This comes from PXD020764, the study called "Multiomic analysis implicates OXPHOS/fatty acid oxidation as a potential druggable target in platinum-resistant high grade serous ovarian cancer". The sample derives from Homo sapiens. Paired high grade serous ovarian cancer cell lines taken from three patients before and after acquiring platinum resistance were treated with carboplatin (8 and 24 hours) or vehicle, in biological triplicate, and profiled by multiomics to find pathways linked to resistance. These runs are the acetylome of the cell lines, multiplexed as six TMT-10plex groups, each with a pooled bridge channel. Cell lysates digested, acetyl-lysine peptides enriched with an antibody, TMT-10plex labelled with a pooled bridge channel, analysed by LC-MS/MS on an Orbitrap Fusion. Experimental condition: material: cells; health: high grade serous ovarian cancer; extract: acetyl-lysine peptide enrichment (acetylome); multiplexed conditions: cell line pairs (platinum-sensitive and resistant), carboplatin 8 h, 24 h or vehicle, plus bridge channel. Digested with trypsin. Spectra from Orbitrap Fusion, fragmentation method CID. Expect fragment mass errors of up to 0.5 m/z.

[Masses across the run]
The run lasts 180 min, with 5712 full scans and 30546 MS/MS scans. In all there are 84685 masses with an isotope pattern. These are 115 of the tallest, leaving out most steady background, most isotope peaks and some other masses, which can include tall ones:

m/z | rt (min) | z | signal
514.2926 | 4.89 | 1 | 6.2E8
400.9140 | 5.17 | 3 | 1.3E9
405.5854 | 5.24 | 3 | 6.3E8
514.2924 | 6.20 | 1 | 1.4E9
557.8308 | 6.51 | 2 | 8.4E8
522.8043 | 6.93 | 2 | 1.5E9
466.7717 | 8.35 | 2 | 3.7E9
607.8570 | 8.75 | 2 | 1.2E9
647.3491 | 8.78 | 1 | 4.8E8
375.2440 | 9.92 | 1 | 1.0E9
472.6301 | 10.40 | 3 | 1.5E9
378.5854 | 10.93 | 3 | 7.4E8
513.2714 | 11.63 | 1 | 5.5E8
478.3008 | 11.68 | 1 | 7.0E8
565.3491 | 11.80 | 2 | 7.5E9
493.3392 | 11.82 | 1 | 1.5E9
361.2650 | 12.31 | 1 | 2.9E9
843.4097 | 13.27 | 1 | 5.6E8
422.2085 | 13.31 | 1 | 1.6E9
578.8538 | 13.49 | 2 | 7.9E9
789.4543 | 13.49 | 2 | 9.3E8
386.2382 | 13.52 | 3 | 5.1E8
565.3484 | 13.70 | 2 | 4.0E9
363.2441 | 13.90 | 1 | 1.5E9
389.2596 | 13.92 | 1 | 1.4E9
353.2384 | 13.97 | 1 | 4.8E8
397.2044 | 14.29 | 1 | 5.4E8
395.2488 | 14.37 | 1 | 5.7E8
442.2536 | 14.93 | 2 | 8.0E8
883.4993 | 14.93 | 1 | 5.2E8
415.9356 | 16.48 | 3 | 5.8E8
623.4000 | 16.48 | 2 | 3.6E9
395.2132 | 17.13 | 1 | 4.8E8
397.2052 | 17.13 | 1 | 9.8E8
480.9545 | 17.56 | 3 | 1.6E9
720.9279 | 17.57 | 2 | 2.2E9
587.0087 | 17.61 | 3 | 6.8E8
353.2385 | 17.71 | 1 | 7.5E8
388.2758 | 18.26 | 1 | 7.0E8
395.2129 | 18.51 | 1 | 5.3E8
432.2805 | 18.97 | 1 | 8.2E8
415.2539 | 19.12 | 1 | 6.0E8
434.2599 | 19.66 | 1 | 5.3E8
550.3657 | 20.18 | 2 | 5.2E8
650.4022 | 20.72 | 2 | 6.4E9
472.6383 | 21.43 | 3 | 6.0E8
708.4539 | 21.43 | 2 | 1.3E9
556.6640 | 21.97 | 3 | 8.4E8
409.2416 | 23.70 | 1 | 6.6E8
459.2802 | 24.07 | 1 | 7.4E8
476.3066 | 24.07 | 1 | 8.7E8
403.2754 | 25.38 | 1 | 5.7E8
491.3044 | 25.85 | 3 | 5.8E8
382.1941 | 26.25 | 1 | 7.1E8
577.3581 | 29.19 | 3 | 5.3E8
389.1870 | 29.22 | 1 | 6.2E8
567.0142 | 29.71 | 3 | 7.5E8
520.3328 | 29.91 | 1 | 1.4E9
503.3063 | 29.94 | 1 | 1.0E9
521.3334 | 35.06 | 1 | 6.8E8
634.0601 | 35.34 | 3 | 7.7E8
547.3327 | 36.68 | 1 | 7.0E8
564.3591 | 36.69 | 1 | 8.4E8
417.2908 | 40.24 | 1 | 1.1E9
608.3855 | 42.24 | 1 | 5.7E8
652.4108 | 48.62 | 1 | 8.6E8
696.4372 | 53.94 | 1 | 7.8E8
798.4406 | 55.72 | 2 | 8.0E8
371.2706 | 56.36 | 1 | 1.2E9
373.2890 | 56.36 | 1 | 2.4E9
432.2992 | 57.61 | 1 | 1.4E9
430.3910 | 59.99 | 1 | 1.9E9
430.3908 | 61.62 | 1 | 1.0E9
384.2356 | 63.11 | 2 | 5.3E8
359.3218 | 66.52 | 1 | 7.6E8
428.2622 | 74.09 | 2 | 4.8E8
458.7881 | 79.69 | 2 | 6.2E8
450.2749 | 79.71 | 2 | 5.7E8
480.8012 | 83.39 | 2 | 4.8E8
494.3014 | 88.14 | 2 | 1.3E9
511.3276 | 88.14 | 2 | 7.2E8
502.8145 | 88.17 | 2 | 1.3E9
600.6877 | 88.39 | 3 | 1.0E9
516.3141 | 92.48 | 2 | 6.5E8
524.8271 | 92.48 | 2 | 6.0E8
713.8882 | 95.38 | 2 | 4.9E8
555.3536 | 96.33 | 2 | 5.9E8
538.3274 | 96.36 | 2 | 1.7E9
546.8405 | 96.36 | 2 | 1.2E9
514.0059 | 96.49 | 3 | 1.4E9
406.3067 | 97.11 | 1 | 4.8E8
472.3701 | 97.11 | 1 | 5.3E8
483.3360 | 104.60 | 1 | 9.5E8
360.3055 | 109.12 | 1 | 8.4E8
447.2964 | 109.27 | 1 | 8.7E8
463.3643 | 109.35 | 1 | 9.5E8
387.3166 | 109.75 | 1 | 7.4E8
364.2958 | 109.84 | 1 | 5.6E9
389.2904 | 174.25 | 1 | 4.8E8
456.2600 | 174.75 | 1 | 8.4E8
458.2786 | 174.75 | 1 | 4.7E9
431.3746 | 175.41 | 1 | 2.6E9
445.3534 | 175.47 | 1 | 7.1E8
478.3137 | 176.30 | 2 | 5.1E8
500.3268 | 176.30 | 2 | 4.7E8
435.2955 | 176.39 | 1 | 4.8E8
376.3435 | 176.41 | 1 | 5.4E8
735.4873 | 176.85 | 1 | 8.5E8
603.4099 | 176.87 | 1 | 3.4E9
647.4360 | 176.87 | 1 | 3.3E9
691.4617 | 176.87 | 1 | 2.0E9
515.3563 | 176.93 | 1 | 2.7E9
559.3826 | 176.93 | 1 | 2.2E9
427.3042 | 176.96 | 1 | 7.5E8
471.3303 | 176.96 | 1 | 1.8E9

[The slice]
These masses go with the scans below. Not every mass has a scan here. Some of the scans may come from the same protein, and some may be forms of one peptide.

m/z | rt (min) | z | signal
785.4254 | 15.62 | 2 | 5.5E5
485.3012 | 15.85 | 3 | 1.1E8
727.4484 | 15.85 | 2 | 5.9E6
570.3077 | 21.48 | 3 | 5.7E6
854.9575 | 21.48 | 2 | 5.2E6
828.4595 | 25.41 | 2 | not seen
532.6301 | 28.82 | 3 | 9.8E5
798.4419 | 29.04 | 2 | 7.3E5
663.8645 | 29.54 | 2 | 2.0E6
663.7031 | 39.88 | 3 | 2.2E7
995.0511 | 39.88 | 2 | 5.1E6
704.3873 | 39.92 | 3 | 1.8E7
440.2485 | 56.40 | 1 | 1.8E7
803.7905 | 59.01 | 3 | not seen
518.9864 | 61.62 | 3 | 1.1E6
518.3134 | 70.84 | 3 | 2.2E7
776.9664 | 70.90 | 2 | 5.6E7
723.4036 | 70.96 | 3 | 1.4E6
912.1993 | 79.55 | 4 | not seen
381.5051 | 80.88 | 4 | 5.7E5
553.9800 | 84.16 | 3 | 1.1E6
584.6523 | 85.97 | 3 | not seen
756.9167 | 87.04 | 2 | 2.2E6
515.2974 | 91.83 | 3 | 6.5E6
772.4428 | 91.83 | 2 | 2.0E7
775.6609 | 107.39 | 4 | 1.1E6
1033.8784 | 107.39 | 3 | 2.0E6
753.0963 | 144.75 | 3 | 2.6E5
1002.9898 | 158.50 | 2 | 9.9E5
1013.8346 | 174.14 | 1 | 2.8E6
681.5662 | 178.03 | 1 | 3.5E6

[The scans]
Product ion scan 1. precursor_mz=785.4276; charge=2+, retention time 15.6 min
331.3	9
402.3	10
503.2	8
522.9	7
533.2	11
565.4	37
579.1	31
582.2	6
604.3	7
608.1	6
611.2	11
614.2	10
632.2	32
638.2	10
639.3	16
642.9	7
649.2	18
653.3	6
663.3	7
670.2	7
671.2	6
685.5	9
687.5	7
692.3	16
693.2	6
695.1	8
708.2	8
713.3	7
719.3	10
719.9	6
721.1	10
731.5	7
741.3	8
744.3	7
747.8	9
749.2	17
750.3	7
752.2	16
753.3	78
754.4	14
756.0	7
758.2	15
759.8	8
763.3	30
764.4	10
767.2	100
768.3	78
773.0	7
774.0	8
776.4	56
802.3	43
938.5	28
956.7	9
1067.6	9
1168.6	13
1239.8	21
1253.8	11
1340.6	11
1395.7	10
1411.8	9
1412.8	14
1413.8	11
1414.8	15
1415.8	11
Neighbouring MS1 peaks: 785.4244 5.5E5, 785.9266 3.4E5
Interpretation: (tmt)-TATEK(ac)PGPAEAAR - 99%
Explained peaks: 402.3 -> b2 | 503.2 -> b3 | 604.3 -> a4 | 611.2 -> y12-H2O²⁺ | 614.2 -> y6 or b4-H2O | 632.2 -> b4 | 653.3 -> y7-H2O | 768.3 -> y8 | 776.4 -> precursor-H2O²⁺ | 802.3 -> b5 | 938.5 -> y9 | 1067.6 -> y10 | 1168.6 -> y11 | 1395.7 -> b12

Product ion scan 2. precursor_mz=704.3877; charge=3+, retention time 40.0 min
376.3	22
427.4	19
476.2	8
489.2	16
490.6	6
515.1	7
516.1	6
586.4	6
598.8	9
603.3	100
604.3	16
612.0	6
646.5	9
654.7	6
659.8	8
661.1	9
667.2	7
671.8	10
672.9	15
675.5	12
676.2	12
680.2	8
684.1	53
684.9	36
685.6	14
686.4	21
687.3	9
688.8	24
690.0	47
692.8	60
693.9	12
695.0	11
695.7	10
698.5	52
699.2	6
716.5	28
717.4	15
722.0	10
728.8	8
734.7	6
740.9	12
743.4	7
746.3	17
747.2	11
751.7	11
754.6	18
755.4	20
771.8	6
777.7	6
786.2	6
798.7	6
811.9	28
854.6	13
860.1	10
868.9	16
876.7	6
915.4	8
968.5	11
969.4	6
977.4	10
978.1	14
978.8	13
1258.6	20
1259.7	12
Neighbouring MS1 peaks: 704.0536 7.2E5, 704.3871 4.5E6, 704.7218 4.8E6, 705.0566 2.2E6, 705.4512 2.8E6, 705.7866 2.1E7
Interpretation: (tmt)-EGVK(ac)TENNDHINLK(tmt) - 99%
Explained peaks: 376.3 -> y1 | 427.4 -> y5²⁺ | 489.2 -> y2 | 586.4 -> y3-NH3 | 598.8 -> y8²⁺ | 603.3 -> y3 | 604.3 -> y3+i | 716.5 -> y4 | 717.4 -> y4+i | 811.9 -> b12²⁺ | 915.4 -> b6 | 968.5 -> y6 | 969.4 -> y6+i | 1258.6 -> b9 | 1259.7 -> b9+i

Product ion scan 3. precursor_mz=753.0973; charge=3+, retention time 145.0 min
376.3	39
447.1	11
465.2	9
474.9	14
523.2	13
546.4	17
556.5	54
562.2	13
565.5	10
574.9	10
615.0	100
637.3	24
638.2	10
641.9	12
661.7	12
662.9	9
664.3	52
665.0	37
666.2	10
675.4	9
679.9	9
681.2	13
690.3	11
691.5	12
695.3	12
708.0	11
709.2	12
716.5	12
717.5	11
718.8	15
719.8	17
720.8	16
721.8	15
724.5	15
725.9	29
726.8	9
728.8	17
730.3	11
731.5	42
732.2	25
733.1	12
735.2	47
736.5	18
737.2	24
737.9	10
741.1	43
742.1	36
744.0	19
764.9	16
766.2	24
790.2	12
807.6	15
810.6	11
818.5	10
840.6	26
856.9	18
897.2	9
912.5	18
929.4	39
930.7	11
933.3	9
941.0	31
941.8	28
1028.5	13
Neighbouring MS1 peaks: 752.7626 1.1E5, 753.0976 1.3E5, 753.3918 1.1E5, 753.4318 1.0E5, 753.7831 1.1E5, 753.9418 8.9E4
Interpretation: unidentified

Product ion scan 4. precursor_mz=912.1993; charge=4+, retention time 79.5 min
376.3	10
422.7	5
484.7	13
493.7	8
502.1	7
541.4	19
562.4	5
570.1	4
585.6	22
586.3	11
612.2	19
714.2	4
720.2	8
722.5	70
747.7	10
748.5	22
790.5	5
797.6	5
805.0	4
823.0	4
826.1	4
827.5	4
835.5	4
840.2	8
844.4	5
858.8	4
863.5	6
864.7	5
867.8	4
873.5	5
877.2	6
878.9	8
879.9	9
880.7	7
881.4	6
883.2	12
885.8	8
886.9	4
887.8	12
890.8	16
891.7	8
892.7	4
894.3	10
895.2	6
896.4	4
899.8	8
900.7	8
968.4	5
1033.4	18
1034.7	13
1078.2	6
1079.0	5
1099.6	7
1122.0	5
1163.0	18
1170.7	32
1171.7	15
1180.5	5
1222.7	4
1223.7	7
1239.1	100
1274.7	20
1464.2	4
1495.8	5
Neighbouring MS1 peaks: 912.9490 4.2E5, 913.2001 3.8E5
Interpretation: (tmt)-GGGTPDANSLAPPGK(ac)AGGGSGPQPPPGLVYPC(cam)GAC(cam)R - 90%
Explained peaks: 493.7 -> b9²⁺ | 502.1 -> b4 | 714.2 -> b6 | 720.2 -> y6 | 722.5 -> y13²⁺ | 863.5 -> y16²⁺ | 879.9 -> b18-H2O²⁺ | 883.2 -> y7 | 887.8 -> y27³⁺ | 968.4 -> b9-H2O | 1099.6 -> b10 | 1170.7 -> b11 | 1171.7 -> b11+i | 1239.1 -> y25²⁺

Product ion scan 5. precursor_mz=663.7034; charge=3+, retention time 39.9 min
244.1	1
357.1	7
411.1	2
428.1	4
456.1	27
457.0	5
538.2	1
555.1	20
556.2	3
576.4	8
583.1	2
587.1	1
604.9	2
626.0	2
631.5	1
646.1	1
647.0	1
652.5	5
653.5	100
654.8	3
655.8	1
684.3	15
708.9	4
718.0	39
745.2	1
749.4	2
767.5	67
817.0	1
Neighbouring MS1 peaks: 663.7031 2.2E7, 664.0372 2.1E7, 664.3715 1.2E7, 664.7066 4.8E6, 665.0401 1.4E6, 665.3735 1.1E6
Interpretation: (ac)-AENVVEPGPPSAK(ac)RPK(tmt) - 90%
Explained peaks: 357.1 -> b3 | 428.1 -> a4 | 456.1 -> b4 | 457.0 -> b4+i | 555.1 -> b5 | 556.2 -> b5+i | 576.4 -> y8²⁺ | 604.9 -> y9²⁺ | 653.5 -> y10²⁺ | 684.3 -> b6 | 708.9 -> y11-H2O²⁺ | 718.0 -> y11²⁺ | 767.5 -> y12²⁺

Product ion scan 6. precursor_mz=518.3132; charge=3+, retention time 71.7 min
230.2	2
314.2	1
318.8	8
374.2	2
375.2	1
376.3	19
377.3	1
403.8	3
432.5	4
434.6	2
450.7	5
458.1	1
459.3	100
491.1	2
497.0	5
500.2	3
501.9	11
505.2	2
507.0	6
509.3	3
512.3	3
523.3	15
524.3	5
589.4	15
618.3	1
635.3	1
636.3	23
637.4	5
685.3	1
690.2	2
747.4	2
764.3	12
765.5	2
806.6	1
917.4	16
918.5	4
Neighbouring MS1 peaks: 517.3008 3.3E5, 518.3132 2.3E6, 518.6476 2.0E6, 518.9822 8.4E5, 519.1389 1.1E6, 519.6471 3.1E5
Interpretation: (tmt)-AFNQGK(ac)IFK(tmt) - 99%
Explained peaks: 318.8 -> y3²⁺ | 376.3 -> y1 | 377.3 -> y1+i | 403.8 -> y4²⁺ | 432.5 -> y5²⁺ | 459.3 -> b6²⁺ | 512.3 -> precursor-H2O³⁺ | 523.3 -> y2 | 524.3 -> y2+i | 589.4 -> b8²⁺ | 636.3 -> y3 | 637.4 -> y3+i | 690.2 -> b4 | 747.4 -> b5 | 917.4 -> b6 | 918.5 -> b6+i

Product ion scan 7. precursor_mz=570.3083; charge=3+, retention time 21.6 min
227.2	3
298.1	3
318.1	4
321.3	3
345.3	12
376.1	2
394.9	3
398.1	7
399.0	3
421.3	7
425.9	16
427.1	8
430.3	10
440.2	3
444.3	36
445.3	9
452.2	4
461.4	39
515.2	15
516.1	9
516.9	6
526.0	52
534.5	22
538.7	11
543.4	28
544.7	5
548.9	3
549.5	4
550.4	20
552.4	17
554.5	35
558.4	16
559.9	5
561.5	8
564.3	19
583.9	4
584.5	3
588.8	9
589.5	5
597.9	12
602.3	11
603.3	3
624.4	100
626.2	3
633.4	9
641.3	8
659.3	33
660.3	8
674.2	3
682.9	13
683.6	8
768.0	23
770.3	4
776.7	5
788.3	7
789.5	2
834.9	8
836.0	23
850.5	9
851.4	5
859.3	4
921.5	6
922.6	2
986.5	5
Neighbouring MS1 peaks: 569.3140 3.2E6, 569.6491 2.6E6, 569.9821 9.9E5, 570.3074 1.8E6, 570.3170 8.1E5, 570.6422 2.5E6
Interpretation: (tmt)-PAPEPEAEGSAVK(ac)R - 99%
Explained peaks: 345.3 -> y2 | 394.9 -> y7²⁺ | 425.9 -> b6²⁺ | 430.3 -> y8²⁺ | 444.3 -> y3 | 445.3 -> y3+i | 461.4 -> b7²⁺ | 515.2 -> y4 | 526.0 -> b8²⁺ | 534.5 -> y10-H2O²⁺ | 543.4 -> y10²⁺ | 554.5 -> b9²⁺ | 564.3 -> precursor-H2O³⁺ | 588.8 -> b10-H2O²⁺ | 597.9 -> b10²⁺ | 602.3 -> y5 | 603.3 -> y5+i | 624.4 -> b4 | 633.4 -> b11²⁺ | 659.3 -> y6 | 660.3 -> y6+i | 682.9 -> b12²⁺ or y13-H2O²⁺ | 768.0 -> b13²⁺ | 788.3 -> y7 | 789.5 -> y7+i | 850.5 -> b6 | 851.4 -> b6+i | 859.3 -> y8 | 921.5 -> b7 | 922.6 -> b7+i

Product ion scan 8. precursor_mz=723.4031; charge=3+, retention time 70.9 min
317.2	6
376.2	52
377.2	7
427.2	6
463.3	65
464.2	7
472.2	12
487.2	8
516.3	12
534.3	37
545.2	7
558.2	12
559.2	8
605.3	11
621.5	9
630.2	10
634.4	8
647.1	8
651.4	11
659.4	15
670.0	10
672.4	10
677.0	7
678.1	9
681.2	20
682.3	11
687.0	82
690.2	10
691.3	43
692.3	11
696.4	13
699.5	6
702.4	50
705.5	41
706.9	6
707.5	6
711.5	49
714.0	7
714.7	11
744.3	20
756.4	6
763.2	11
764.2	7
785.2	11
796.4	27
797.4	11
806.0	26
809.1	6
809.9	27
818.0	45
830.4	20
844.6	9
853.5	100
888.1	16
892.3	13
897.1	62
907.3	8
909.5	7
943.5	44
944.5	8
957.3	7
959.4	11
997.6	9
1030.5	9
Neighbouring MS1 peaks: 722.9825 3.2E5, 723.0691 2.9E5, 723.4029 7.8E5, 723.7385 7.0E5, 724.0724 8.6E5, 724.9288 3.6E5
Interpretation: (tmt)-SQNTK(ac)ISTQLDFASK(tmt) - 99%
Explained peaks: 317.2 -> b1 | 376.2 -> y1 | 377.2 -> y1+i | 427.2 -> b2-H2O | 463.3 -> y2 | 464.2 -> y2+i | 472.2 -> b6²⁺ | 534.3 -> y3 | 621.5 -> b9-H2O²⁺ | 630.2 -> b9²⁺ | 670.0 -> y10²⁺ | 681.2 -> y4 | 682.3 -> y4+i | 687.0 -> b10²⁺ | 744.3 -> b11²⁺ | 796.4 -> y5 | 797.4 -> y5+i | 818.0 -> b12²⁺ | 830.4 -> b5 | 844.6 -> b13-H2O²⁺ | 853.5 -> b13²⁺ | 888.1 -> b14-H2O²⁺ | 897.1 -> b14²⁺ | 909.5 -> y6 | 943.5 -> b6 | 944.5 -> b6+i | 1030.5 -> b7

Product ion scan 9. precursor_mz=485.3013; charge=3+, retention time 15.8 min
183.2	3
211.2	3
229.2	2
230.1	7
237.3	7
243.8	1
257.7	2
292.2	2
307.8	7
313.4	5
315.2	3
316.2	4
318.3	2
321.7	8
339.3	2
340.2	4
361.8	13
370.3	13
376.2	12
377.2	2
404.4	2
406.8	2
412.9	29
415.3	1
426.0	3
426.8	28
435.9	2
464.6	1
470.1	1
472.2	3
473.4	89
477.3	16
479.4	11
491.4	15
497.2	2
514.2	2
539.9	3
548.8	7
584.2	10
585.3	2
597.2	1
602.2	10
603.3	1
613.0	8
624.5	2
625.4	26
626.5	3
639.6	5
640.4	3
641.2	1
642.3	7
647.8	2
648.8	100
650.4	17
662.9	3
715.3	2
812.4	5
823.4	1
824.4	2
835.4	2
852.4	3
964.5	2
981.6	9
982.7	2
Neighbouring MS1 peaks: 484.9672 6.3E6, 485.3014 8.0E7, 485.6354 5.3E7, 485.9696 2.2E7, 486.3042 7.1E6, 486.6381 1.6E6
Interpretation: (tmt)-ARGQPLEPK(tmt) - 99%
Explained peaks: 229.2 -> b2²⁺ | 257.7 -> b3²⁺ | 321.7 -> b4²⁺ | 370.3 -> b5²⁺ | 376.2 -> y1 | 377.2 -> y1+i | 426.8 -> b6²⁺ | 473.4 -> y2 | 479.4 -> precursor-H2O³⁺ | 491.4 -> b7²⁺ | 514.2 -> b3 | 539.9 -> b8²⁺ | 584.2 -> y3-H2O | 585.3 -> y3-H2O+i | 602.2 -> y3 | 603.3 -> y3+i | 642.3 -> b4 | 715.3 -> y4 | 812.4 -> y5 | 852.4 -> b6 | 981.6 -> b7 | 982.7 -> b7+i

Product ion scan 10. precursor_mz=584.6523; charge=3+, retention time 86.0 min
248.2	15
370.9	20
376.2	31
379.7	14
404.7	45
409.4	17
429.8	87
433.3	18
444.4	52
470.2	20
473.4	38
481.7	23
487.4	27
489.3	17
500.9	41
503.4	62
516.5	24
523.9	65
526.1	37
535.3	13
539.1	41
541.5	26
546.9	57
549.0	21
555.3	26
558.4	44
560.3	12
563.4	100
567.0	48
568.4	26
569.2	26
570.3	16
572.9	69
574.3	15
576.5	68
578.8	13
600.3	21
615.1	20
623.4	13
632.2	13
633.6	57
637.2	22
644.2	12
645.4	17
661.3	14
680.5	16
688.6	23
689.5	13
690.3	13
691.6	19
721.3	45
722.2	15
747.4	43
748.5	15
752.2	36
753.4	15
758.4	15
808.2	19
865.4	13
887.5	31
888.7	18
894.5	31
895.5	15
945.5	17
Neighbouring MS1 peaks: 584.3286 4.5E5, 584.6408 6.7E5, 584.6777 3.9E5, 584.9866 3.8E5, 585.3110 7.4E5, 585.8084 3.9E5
Interpretation: (tmt)-GAEAYHFFILAQR - 99%
Explained peaks: 429.8 -> b6²⁺ | 487.4 -> y4 or b3 | 503.4 -> b7²⁺ | 516.5 -> y8²⁺ | 558.4 -> b4 | 578.8 -> precursor-H2O³⁺ | 600.3 -> y5 | 633.6 -> y10²⁺ or b9²⁺ | 721.3 -> b5 | 722.2 -> b5+i | 747.4 -> y6 | 748.5 -> y6+i | 894.5 -> y7 | 895.5 -> y7+i

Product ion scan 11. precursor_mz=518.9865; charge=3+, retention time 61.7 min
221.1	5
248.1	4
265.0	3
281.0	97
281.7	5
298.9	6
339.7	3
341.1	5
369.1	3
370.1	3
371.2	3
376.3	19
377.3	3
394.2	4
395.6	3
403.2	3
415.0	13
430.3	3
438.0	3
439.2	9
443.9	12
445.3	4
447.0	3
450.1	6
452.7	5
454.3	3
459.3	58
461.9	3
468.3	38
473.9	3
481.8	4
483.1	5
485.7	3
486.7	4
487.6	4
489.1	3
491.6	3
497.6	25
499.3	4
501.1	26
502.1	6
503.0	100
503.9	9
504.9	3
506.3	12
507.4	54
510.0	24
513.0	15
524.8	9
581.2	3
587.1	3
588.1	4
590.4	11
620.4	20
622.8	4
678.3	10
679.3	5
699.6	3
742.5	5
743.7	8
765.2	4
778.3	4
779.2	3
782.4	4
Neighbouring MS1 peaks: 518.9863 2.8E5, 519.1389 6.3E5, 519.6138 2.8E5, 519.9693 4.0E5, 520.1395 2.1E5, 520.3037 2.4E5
Interpretation: (tmt)-HTPLSK(ac)LMK(tmt) - 99%
Explained peaks: 376.3 -> y1 | 377.3 -> y1+i | 439.2 -> y5²⁺ | 459.3 -> b6-H2O²⁺ | 468.3 -> b2 or b6²⁺ | 507.4 -> y2 | 513.0 -> precursor-H2O³⁺ | 524.8 -> b7²⁺ | 590.4 -> b8²⁺ | 620.4 -> y3 | 678.3 -> b4 | 679.3 -> b4+i

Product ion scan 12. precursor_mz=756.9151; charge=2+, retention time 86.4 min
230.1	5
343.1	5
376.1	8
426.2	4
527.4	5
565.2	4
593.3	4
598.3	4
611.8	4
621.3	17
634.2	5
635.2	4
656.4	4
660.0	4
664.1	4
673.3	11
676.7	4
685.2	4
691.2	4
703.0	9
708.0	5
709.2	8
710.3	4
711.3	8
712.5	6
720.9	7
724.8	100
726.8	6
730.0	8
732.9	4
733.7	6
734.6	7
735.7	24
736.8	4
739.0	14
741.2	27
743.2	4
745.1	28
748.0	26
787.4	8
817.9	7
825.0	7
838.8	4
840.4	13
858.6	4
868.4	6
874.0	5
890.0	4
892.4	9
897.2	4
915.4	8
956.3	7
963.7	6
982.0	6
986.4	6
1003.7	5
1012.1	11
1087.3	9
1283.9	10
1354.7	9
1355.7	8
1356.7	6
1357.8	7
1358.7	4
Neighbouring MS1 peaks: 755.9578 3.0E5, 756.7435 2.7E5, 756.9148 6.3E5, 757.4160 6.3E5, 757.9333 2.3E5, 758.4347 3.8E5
Interpretation: (tmt)-STFVLDEFK(ac)R - 55%; else (tmt)-PVTALEYTFSR - 20%
More than one peptide fits the precursor and some of the fragments.
Explained peaks, assuming the first: 565.2 -> b3 | 621.3 -> y4 | 748.0 -> precursor-H2O²⁺ | 892.4 -> b6

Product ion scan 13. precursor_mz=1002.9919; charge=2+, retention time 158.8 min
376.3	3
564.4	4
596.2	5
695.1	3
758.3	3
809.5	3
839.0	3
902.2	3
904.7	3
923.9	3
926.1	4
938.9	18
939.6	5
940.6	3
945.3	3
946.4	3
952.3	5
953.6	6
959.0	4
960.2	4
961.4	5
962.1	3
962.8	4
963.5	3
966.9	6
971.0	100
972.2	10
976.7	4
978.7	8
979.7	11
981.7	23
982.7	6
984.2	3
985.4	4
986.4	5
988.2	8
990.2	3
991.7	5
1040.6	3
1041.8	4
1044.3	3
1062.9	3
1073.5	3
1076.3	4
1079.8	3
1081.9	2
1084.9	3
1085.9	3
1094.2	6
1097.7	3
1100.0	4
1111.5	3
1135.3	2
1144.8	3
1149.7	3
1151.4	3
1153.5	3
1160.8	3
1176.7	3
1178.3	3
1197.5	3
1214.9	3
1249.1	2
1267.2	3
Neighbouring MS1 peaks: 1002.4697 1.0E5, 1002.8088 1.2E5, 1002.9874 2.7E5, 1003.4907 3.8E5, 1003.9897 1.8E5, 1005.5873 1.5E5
Interpretation: no reliable match

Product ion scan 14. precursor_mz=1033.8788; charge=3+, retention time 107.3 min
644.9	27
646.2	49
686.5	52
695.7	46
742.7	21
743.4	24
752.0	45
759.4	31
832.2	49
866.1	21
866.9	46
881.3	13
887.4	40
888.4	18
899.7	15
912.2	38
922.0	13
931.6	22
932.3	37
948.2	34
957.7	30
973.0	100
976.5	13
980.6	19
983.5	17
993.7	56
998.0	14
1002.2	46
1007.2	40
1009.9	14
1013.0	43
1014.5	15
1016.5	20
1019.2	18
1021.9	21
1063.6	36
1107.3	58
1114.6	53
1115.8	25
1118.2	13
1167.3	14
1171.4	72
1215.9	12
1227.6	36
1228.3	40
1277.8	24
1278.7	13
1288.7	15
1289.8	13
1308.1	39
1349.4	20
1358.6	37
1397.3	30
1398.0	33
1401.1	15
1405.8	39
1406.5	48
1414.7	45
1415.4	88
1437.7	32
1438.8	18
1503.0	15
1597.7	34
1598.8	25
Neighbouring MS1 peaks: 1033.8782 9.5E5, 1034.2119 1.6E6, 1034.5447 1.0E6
Interpretation: (tmt)-K(tmt)LEFSPQTLC(cam)C(cam)YGK(ac)QLC(cam)TIPR - 99%
Explained peaks: 644.9 -> b7²⁺ | 646.2 -> y5 | 695.7 -> b8²⁺ | 759.4 -> y6 | 832.2 -> b10²⁺ | 887.4 -> y7 | 888.4 -> y7+i | 912.2 -> b11²⁺ | 976.5 -> b4 | 993.7 -> b12²⁺ | 1009.9 -> y16-H2O²⁺ | 1019.2 -> y16²⁺ | 1021.9 -> b13²⁺ | 1063.6 -> b5 | 1107.3 -> b14²⁺ | 1114.6 -> y9 | 1115.8 -> y9+i | 1171.4 -> b15²⁺ | 1227.6 -> b16²⁺ | 1277.8 -> y10 | 1278.7 -> y10+i | 1288.7 -> b7 | 1289.8 -> b7+i | 1308.1 -> b17²⁺ | 1349.4 -> b18-H2O²⁺ | 1358.6 -> b18²⁺ | 1414.7 -> b19²⁺ | 1437.7 -> y11 | 1438.8 -> y11+i | 1503.0 -> b9 | 1597.7 -> y12 | 1598.8 -> y12+i

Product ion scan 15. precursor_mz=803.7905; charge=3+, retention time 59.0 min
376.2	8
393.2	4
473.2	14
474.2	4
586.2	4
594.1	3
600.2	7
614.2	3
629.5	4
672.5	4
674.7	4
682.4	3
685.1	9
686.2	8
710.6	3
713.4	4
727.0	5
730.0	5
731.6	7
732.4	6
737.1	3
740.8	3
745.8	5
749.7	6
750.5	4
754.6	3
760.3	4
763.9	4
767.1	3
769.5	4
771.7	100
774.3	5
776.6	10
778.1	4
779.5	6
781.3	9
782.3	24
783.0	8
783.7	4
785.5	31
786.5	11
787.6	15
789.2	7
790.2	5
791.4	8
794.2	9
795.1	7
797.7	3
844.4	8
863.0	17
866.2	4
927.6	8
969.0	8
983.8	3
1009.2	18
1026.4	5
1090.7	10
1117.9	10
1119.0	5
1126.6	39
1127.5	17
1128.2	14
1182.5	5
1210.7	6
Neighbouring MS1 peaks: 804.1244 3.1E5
Interpretation: (tmt)-YYETGSIRPGVIGGSK(ac)PK(tmt) - 99%
Explained peaks: 376.2 -> y1 | 393.2 -> b1 | 473.2 -> y2 | 474.2 -> y2+i | 685.1 -> b3 | 713.4 -> y4-NH3 | 727.0 -> b11²⁺ | 787.6 -> y5 | 844.4 -> y6 | 863.0 -> y15²⁺ | 927.6 -> y16²⁺ | 969.0 -> b16²⁺ | 1009.2 -> y17²⁺ | 1182.5 -> b8-NH3 | 1210.7 -> y10

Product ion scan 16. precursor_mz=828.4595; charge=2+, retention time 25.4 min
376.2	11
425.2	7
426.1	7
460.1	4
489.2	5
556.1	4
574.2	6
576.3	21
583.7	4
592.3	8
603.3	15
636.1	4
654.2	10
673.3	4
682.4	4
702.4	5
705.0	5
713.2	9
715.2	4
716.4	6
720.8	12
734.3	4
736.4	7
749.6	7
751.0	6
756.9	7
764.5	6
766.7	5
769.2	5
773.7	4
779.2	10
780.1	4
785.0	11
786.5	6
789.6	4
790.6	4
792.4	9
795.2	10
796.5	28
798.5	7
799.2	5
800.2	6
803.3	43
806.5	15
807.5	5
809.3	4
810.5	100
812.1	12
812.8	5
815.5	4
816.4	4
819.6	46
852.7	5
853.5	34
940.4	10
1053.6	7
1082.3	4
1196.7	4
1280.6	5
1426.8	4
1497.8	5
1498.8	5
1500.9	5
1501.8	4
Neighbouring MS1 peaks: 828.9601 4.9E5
Compared with scan 2, the neutral mass is about 455.24 Da lighter. Recurring here: that scan's y1, y2, y3 and y4. Shifted by that mass: scan 2's b6 to 460.1 (b2 here), b9 to 803.3 (b5 here).
Interpretation: (tmt)-TENNDHINLK(tmt) - 99%
Explained peaks: 376.2 -> y1 | 460.1 -> b2 | 489.2 -> y2 | 574.2 -> b3 | 603.3 -> y3 | 716.4 -> y4 | 803.3 -> b5 | 819.6 -> precursor-H2O²⁺ | 853.5 -> y5 | 940.4 -> b6 | 1196.7 -> y8 | 1280.6 -> b9

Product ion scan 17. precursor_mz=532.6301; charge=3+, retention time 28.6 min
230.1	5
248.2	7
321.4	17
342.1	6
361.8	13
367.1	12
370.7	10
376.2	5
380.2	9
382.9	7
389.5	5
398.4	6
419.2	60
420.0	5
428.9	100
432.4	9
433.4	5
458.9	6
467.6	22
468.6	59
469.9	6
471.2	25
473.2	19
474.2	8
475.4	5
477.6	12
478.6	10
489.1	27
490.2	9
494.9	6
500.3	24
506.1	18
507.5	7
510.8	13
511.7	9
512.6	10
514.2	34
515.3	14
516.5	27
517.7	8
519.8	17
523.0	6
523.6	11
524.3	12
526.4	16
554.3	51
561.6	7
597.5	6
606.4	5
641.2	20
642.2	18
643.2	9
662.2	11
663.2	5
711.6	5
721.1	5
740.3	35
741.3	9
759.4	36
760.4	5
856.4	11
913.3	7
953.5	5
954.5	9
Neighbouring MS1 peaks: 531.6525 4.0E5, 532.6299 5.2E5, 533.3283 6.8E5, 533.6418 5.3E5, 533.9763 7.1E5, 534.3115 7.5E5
Interpretation: (tmt)-TASPPGPPPYGK(ac)R - 99%
Explained peaks: 361.8 -> b6-H2O²⁺ | 370.7 -> b6²⁺ | 380.2 -> y6²⁺ | 419.2 -> b7²⁺ | 428.9 -> y7²⁺ | 467.6 -> b8²⁺ | 471.2 -> b3-H2O | 489.1 -> b3 | 490.2 -> b3+i | 506.1 -> y9²⁺ | 516.5 -> b9²⁺ | 554.3 -> y10²⁺ | 662.2 -> y5 | 663.2 -> y5+i | 711.6 -> b12²⁺ | 740.3 -> b6 | 741.3 -> b6+i | 759.4 -> y6 | 760.4 -> y6+i | 856.4 -> y7 | 913.3 -> y8

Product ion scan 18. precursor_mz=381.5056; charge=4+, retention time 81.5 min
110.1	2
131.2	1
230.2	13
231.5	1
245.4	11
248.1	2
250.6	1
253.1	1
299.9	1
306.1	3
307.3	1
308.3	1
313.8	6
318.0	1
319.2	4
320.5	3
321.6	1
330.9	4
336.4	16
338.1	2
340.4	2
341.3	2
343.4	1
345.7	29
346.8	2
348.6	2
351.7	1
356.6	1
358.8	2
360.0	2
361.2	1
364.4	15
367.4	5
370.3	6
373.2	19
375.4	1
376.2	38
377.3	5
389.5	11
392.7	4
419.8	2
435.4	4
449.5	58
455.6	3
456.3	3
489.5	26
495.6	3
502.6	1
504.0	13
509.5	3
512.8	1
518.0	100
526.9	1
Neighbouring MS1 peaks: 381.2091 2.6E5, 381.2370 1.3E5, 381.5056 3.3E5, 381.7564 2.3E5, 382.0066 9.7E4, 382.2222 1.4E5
Interpretation: (tmt)-RLWVLHLK(tmt) - 99%
Explained peaks: 110.1 -> Imm-H | 245.4 -> y2²⁺ | 313.8 -> y3²⁺ | 345.7 -> b6³⁺ | 370.3 -> y4²⁺ | 376.2 -> y1 | 377.3 -> y1+i | 392.7 -> b4²⁺ | 449.5 -> b5²⁺ | 489.5 -> y2 | 518.0 -> b6²⁺

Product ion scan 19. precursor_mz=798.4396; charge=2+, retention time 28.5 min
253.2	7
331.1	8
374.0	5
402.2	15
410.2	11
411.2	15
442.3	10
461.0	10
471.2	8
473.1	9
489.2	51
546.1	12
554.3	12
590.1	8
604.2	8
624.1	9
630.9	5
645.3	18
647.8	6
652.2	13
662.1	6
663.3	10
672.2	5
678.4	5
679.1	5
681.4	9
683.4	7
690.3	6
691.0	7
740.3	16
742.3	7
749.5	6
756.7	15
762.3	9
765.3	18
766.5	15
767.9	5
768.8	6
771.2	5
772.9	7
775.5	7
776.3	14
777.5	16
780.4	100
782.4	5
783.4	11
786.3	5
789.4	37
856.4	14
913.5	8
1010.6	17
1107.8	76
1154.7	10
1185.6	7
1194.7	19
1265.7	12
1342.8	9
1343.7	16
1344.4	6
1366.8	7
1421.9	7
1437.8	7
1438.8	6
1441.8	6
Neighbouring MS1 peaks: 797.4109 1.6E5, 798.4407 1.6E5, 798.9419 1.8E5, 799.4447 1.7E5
The same neutral mass as scan 17, in a different charge state and at about the same time. The peaks in common include scan 17's b3, b6, y7, y8 and y10²⁺.
Interpretation: (tmt)-TASPPGPPPYGK(ac)R - 99%
Explained peaks: 331.1 -> b1 | 402.2 -> y3 or b2 | 471.2 -> b3-H2O | 489.2 -> b3 | 554.3 -> y10²⁺ | 645.3 -> y5-NH3 | 683.4 -> b5 | 740.3 -> b6 | 742.3 -> y6-NH3 | 789.4 -> precursor-H2O²⁺ | 856.4 -> y7 | 913.5 -> y8 | 1010.6 -> y9 | 1107.8 -> y10 | 1194.7 -> y11 or b10 | 1265.7 -> y12 | 1421.9 -> b12

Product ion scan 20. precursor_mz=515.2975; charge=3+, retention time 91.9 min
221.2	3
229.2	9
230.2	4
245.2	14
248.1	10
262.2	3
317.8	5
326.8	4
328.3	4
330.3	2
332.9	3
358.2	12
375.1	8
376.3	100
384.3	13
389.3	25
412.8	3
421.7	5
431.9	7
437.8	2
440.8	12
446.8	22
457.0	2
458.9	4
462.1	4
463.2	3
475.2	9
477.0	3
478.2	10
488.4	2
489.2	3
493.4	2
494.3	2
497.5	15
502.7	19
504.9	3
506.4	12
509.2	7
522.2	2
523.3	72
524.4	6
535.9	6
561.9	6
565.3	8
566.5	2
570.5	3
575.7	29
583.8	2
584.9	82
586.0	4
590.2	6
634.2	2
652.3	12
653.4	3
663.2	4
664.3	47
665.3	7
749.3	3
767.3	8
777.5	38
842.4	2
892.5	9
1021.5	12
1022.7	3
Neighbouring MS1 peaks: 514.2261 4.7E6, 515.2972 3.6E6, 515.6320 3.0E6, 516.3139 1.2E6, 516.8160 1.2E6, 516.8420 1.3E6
Interpretation: (tmt)-STFVLDEFK(tmt) - 99%
Explained peaks: 358.2 -> y1-H2O | 375.1 -> y4-H2O²⁺ | 376.3 -> y1 | 384.3 -> y4²⁺ | 389.3 -> b5²⁺ | 437.8 -> b6-H2O²⁺ | 440.8 -> y5²⁺ | 446.8 -> b6²⁺ | 506.4 -> y2-NH3 | 523.3 -> y2 | 524.4 -> y2+i | 565.3 -> b3 | 575.7 -> b8-H2O²⁺ | 584.9 -> b8²⁺ | 652.3 -> y3 | 653.4 -> y3+i | 664.3 -> b4 | 665.3 -> b4+i | 777.5 -> b5 | 892.5 -> b6 | 1021.5 -> b7 | 1022.7 -> b7+i

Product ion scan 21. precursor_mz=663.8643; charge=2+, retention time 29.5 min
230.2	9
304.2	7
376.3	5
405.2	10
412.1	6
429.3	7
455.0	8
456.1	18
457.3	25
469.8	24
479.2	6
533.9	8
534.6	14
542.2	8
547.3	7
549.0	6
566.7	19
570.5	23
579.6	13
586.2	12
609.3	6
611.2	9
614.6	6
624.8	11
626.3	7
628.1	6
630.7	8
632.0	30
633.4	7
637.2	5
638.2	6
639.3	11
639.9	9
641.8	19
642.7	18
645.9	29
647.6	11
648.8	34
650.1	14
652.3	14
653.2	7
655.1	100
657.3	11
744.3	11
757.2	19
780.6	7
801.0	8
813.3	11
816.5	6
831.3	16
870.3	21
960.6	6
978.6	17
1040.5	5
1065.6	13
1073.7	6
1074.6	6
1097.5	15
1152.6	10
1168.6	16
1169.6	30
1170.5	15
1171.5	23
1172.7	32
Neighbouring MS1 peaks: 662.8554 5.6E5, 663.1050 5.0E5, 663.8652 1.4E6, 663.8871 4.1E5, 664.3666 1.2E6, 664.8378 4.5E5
Interpretation: (tmt)-GK(ac)LSSSFSSR - 99%
Explained peaks: 429.3 -> a2 | 457.3 -> b2 | 479.2 -> y4-NH3 | 570.5 -> b3 | 639.3 -> b4-H2O | 652.3 -> y6-H2O | 655.1 -> precursor-H2O²⁺ | 657.3 -> b4 | 744.3 -> b5 | 757.2 -> y7 | 813.3 -> b6-H2O | 831.3 -> b6 | 870.3 -> y8 | 960.6 -> b7-H2O | 978.6 -> b7 | 1040.5 -> y9 | 1065.6 -> b8 | 1152.6 -> b9

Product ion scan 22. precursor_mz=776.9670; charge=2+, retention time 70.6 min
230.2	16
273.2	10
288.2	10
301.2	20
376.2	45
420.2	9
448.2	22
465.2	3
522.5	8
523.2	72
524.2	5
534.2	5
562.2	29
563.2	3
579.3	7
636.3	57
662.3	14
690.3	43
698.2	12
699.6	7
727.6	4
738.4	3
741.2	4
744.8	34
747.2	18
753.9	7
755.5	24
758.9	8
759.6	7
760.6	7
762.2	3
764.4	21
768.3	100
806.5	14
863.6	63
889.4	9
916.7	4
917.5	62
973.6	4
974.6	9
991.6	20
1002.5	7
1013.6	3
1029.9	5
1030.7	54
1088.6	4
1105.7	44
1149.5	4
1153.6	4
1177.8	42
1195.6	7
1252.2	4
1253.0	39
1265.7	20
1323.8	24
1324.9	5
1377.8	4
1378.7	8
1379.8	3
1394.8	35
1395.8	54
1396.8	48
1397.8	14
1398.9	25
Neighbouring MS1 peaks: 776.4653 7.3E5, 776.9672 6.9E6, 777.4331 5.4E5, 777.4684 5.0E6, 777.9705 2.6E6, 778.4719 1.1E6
Same neutral mass as scan 6, in a different charge state. Shared peaks include scan 6's b4, b5, b6, y1, y2 and y3.
Interpretation: (tmt)-AFNQGK(ac)IFK(tmt) - 99%
Explained peaks: 273.2 -> a1 | 301.2 -> b1 | 376.2 -> y1 | 420.2 -> a2 | 448.2 -> b2 | 523.2 -> y2 | 524.2 -> y2+i | 534.2 -> a3 | 562.2 -> b3 | 563.2 -> b3+i | 636.3 -> y3 | 662.3 -> a4 | 690.3 -> b4 | 747.2 -> b5 | 768.3 -> precursor-H2O²⁺ | 806.5 -> y4 | 863.6 -> y5 | 889.4 -> a6 | 917.5 -> b6 | 973.6 -> y6-H2O | 974.6 -> y6-NH3 | 991.6 -> y6 | 1002.5 -> a7 | 1013.6 -> b7-NH3 | 1030.7 -> b7 | 1088.6 -> y7-NH3 | 1105.7 -> y7 | 1177.8 -> b8 | 1253.0 -> y8

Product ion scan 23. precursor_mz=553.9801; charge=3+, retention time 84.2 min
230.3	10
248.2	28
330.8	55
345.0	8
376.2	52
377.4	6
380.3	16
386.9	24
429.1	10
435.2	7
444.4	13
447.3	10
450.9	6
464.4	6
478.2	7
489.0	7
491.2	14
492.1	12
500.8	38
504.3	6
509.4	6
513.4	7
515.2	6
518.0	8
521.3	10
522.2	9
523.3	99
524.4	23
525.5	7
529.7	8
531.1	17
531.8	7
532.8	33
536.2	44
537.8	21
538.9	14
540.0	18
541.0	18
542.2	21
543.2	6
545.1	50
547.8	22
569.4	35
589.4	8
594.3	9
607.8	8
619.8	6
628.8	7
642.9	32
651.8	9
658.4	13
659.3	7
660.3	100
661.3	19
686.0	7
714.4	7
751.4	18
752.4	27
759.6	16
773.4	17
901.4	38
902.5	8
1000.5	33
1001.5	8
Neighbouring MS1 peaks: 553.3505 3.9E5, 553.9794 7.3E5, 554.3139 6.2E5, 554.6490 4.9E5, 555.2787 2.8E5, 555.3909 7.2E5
Interpretation: (tmt)-DWELQVHFK(tmt) - 99%
Explained peaks: 330.8 -> y3²⁺ or b3²⁺ | 345.0 -> b1 | 376.2 -> y1 | 380.3 -> y4²⁺ | 444.4 -> y5²⁺ | 500.8 -> y6²⁺ or b6²⁺ | 523.3 -> y2 | 524.4 -> y2+i | 569.4 -> b7²⁺ | 642.9 -> b8²⁺ | 658.4 -> y8²⁺ | 660.3 -> b3 or y3 | 773.4 -> b4 | 901.4 -> b5 | 902.5 -> b5+i | 1000.5 -> b6 or y6

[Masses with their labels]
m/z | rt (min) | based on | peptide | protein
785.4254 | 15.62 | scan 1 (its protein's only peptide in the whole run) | (tmt)-TATEK(ac)PGPAEAAR | FDXR (rests on one peptide)
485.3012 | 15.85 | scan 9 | (tmt)-ARGQPLEPK(tmt) | -
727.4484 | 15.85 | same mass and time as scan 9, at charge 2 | (tmt)-ARGQPLEPK(tmt) | -
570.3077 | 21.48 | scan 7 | (tmt)-PAPEPEAEGSAVK(ac)R | MEF2D
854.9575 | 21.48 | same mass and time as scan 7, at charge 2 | (tmt)-PAPEPEAEGSAVK(ac)R | MEF2D
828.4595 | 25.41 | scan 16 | (tmt)-TENNDHINLK(tmt) | SUMO2
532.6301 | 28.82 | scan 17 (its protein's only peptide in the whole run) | (tmt)-TASPPGPPPYGK(ac)R | ATN1 (rests on one peptide)
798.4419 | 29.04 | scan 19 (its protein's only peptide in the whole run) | (tmt)-TASPPGPPPYGK(ac)R | ATN1 (rests on one peptide)
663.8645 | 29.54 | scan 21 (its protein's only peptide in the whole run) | (tmt)-GK(ac)LSSSFSSR | BAZ1A (rests on one peptide)
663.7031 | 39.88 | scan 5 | (ac)-AENVVEPGPPSAK(ac)RPK(tmt) | EP300
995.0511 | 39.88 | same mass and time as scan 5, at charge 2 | (ac)-AENVVEPGPPSAK(ac)RPK(tmt) | EP300
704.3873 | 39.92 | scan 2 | (tmt)-EGVK(ac)TENNDHINLK(tmt) | SUMO2
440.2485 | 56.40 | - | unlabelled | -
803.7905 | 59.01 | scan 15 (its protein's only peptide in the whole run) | (tmt)-YYETGSIRPGVIGGSK(ac)PK(tmt) | PAX8 (rests on one peptide)
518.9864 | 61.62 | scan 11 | (tmt)-HTPLSK(ac)LMK(tmt) | SUMO2 (or a close relative)
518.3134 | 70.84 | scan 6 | (tmt)-AFNQGK(ac)IFK(tmt) | EEF1G
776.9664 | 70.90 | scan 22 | (tmt)-AFNQGK(ac)IFK(tmt) | EEF1G
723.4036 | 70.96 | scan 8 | (tmt)-SQNTK(ac)ISTQLDFASK(tmt) | TPR
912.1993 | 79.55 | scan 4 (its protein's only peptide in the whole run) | (tmt)-GGGTPDANSLAPPGK(ac)AGGGSGPQPPPGLVYPC(cam)GAC(cam)R | PYGO2 (rests on one peptide)
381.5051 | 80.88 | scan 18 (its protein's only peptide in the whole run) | (tmt)-RLWVLHLK(tmt) | PLEKHG1 (rests on one peptide)
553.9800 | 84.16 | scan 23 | (tmt)-DWELQVHFK(tmt) | LMAN2L
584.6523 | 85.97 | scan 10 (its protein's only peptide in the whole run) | (tmt)-GAEAYHFFILAQR | WDR35 (rests on one peptide)
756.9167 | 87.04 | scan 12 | (tmt)-STFVLDEFK(ac)R (uncertain) | EEF1G, if the peptide is right
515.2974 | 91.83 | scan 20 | (tmt)-STFVLDEFK(tmt) | EEF1G
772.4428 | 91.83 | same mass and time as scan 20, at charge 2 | (tmt)-STFVLDEFK(tmt) | EEF1G
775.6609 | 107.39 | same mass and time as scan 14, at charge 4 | (tmt)-K(tmt)LEFSPQTLC(cam)C(cam)YGK(ac)QLC(cam)TIPR | EP300
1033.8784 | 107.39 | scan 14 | (tmt)-K(tmt)LEFSPQTLC(cam)C(cam)YGK(ac)QLC(cam)TIPR | EP300
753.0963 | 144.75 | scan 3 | unlabelled | -
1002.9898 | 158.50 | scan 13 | unlabelled | -
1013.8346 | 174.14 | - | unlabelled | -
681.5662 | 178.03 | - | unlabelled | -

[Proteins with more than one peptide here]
- Scans 2, 11 and 16: 3 peptides of Small ubiquitin-related modifier 2 (SUMO2, P61956). These scans cover residues 8-21 and 37-45 of its 95 residues. 1 of the peptides could also come from a close relative.
- Scans 5 and 14: 2 peptides of Histone acetyltransferase p300 (EP300, Q09472). These scans cover residues 2-17 and 1167-1187 of its 2414 residues.
- Scans 6, 20 and 22: 2 peptides of Elongation factor 1-gamma (EEF1G, P26641). These scans cover residues 286-294 and 429-437 of its 437 residues. Scan 12 may belong here too.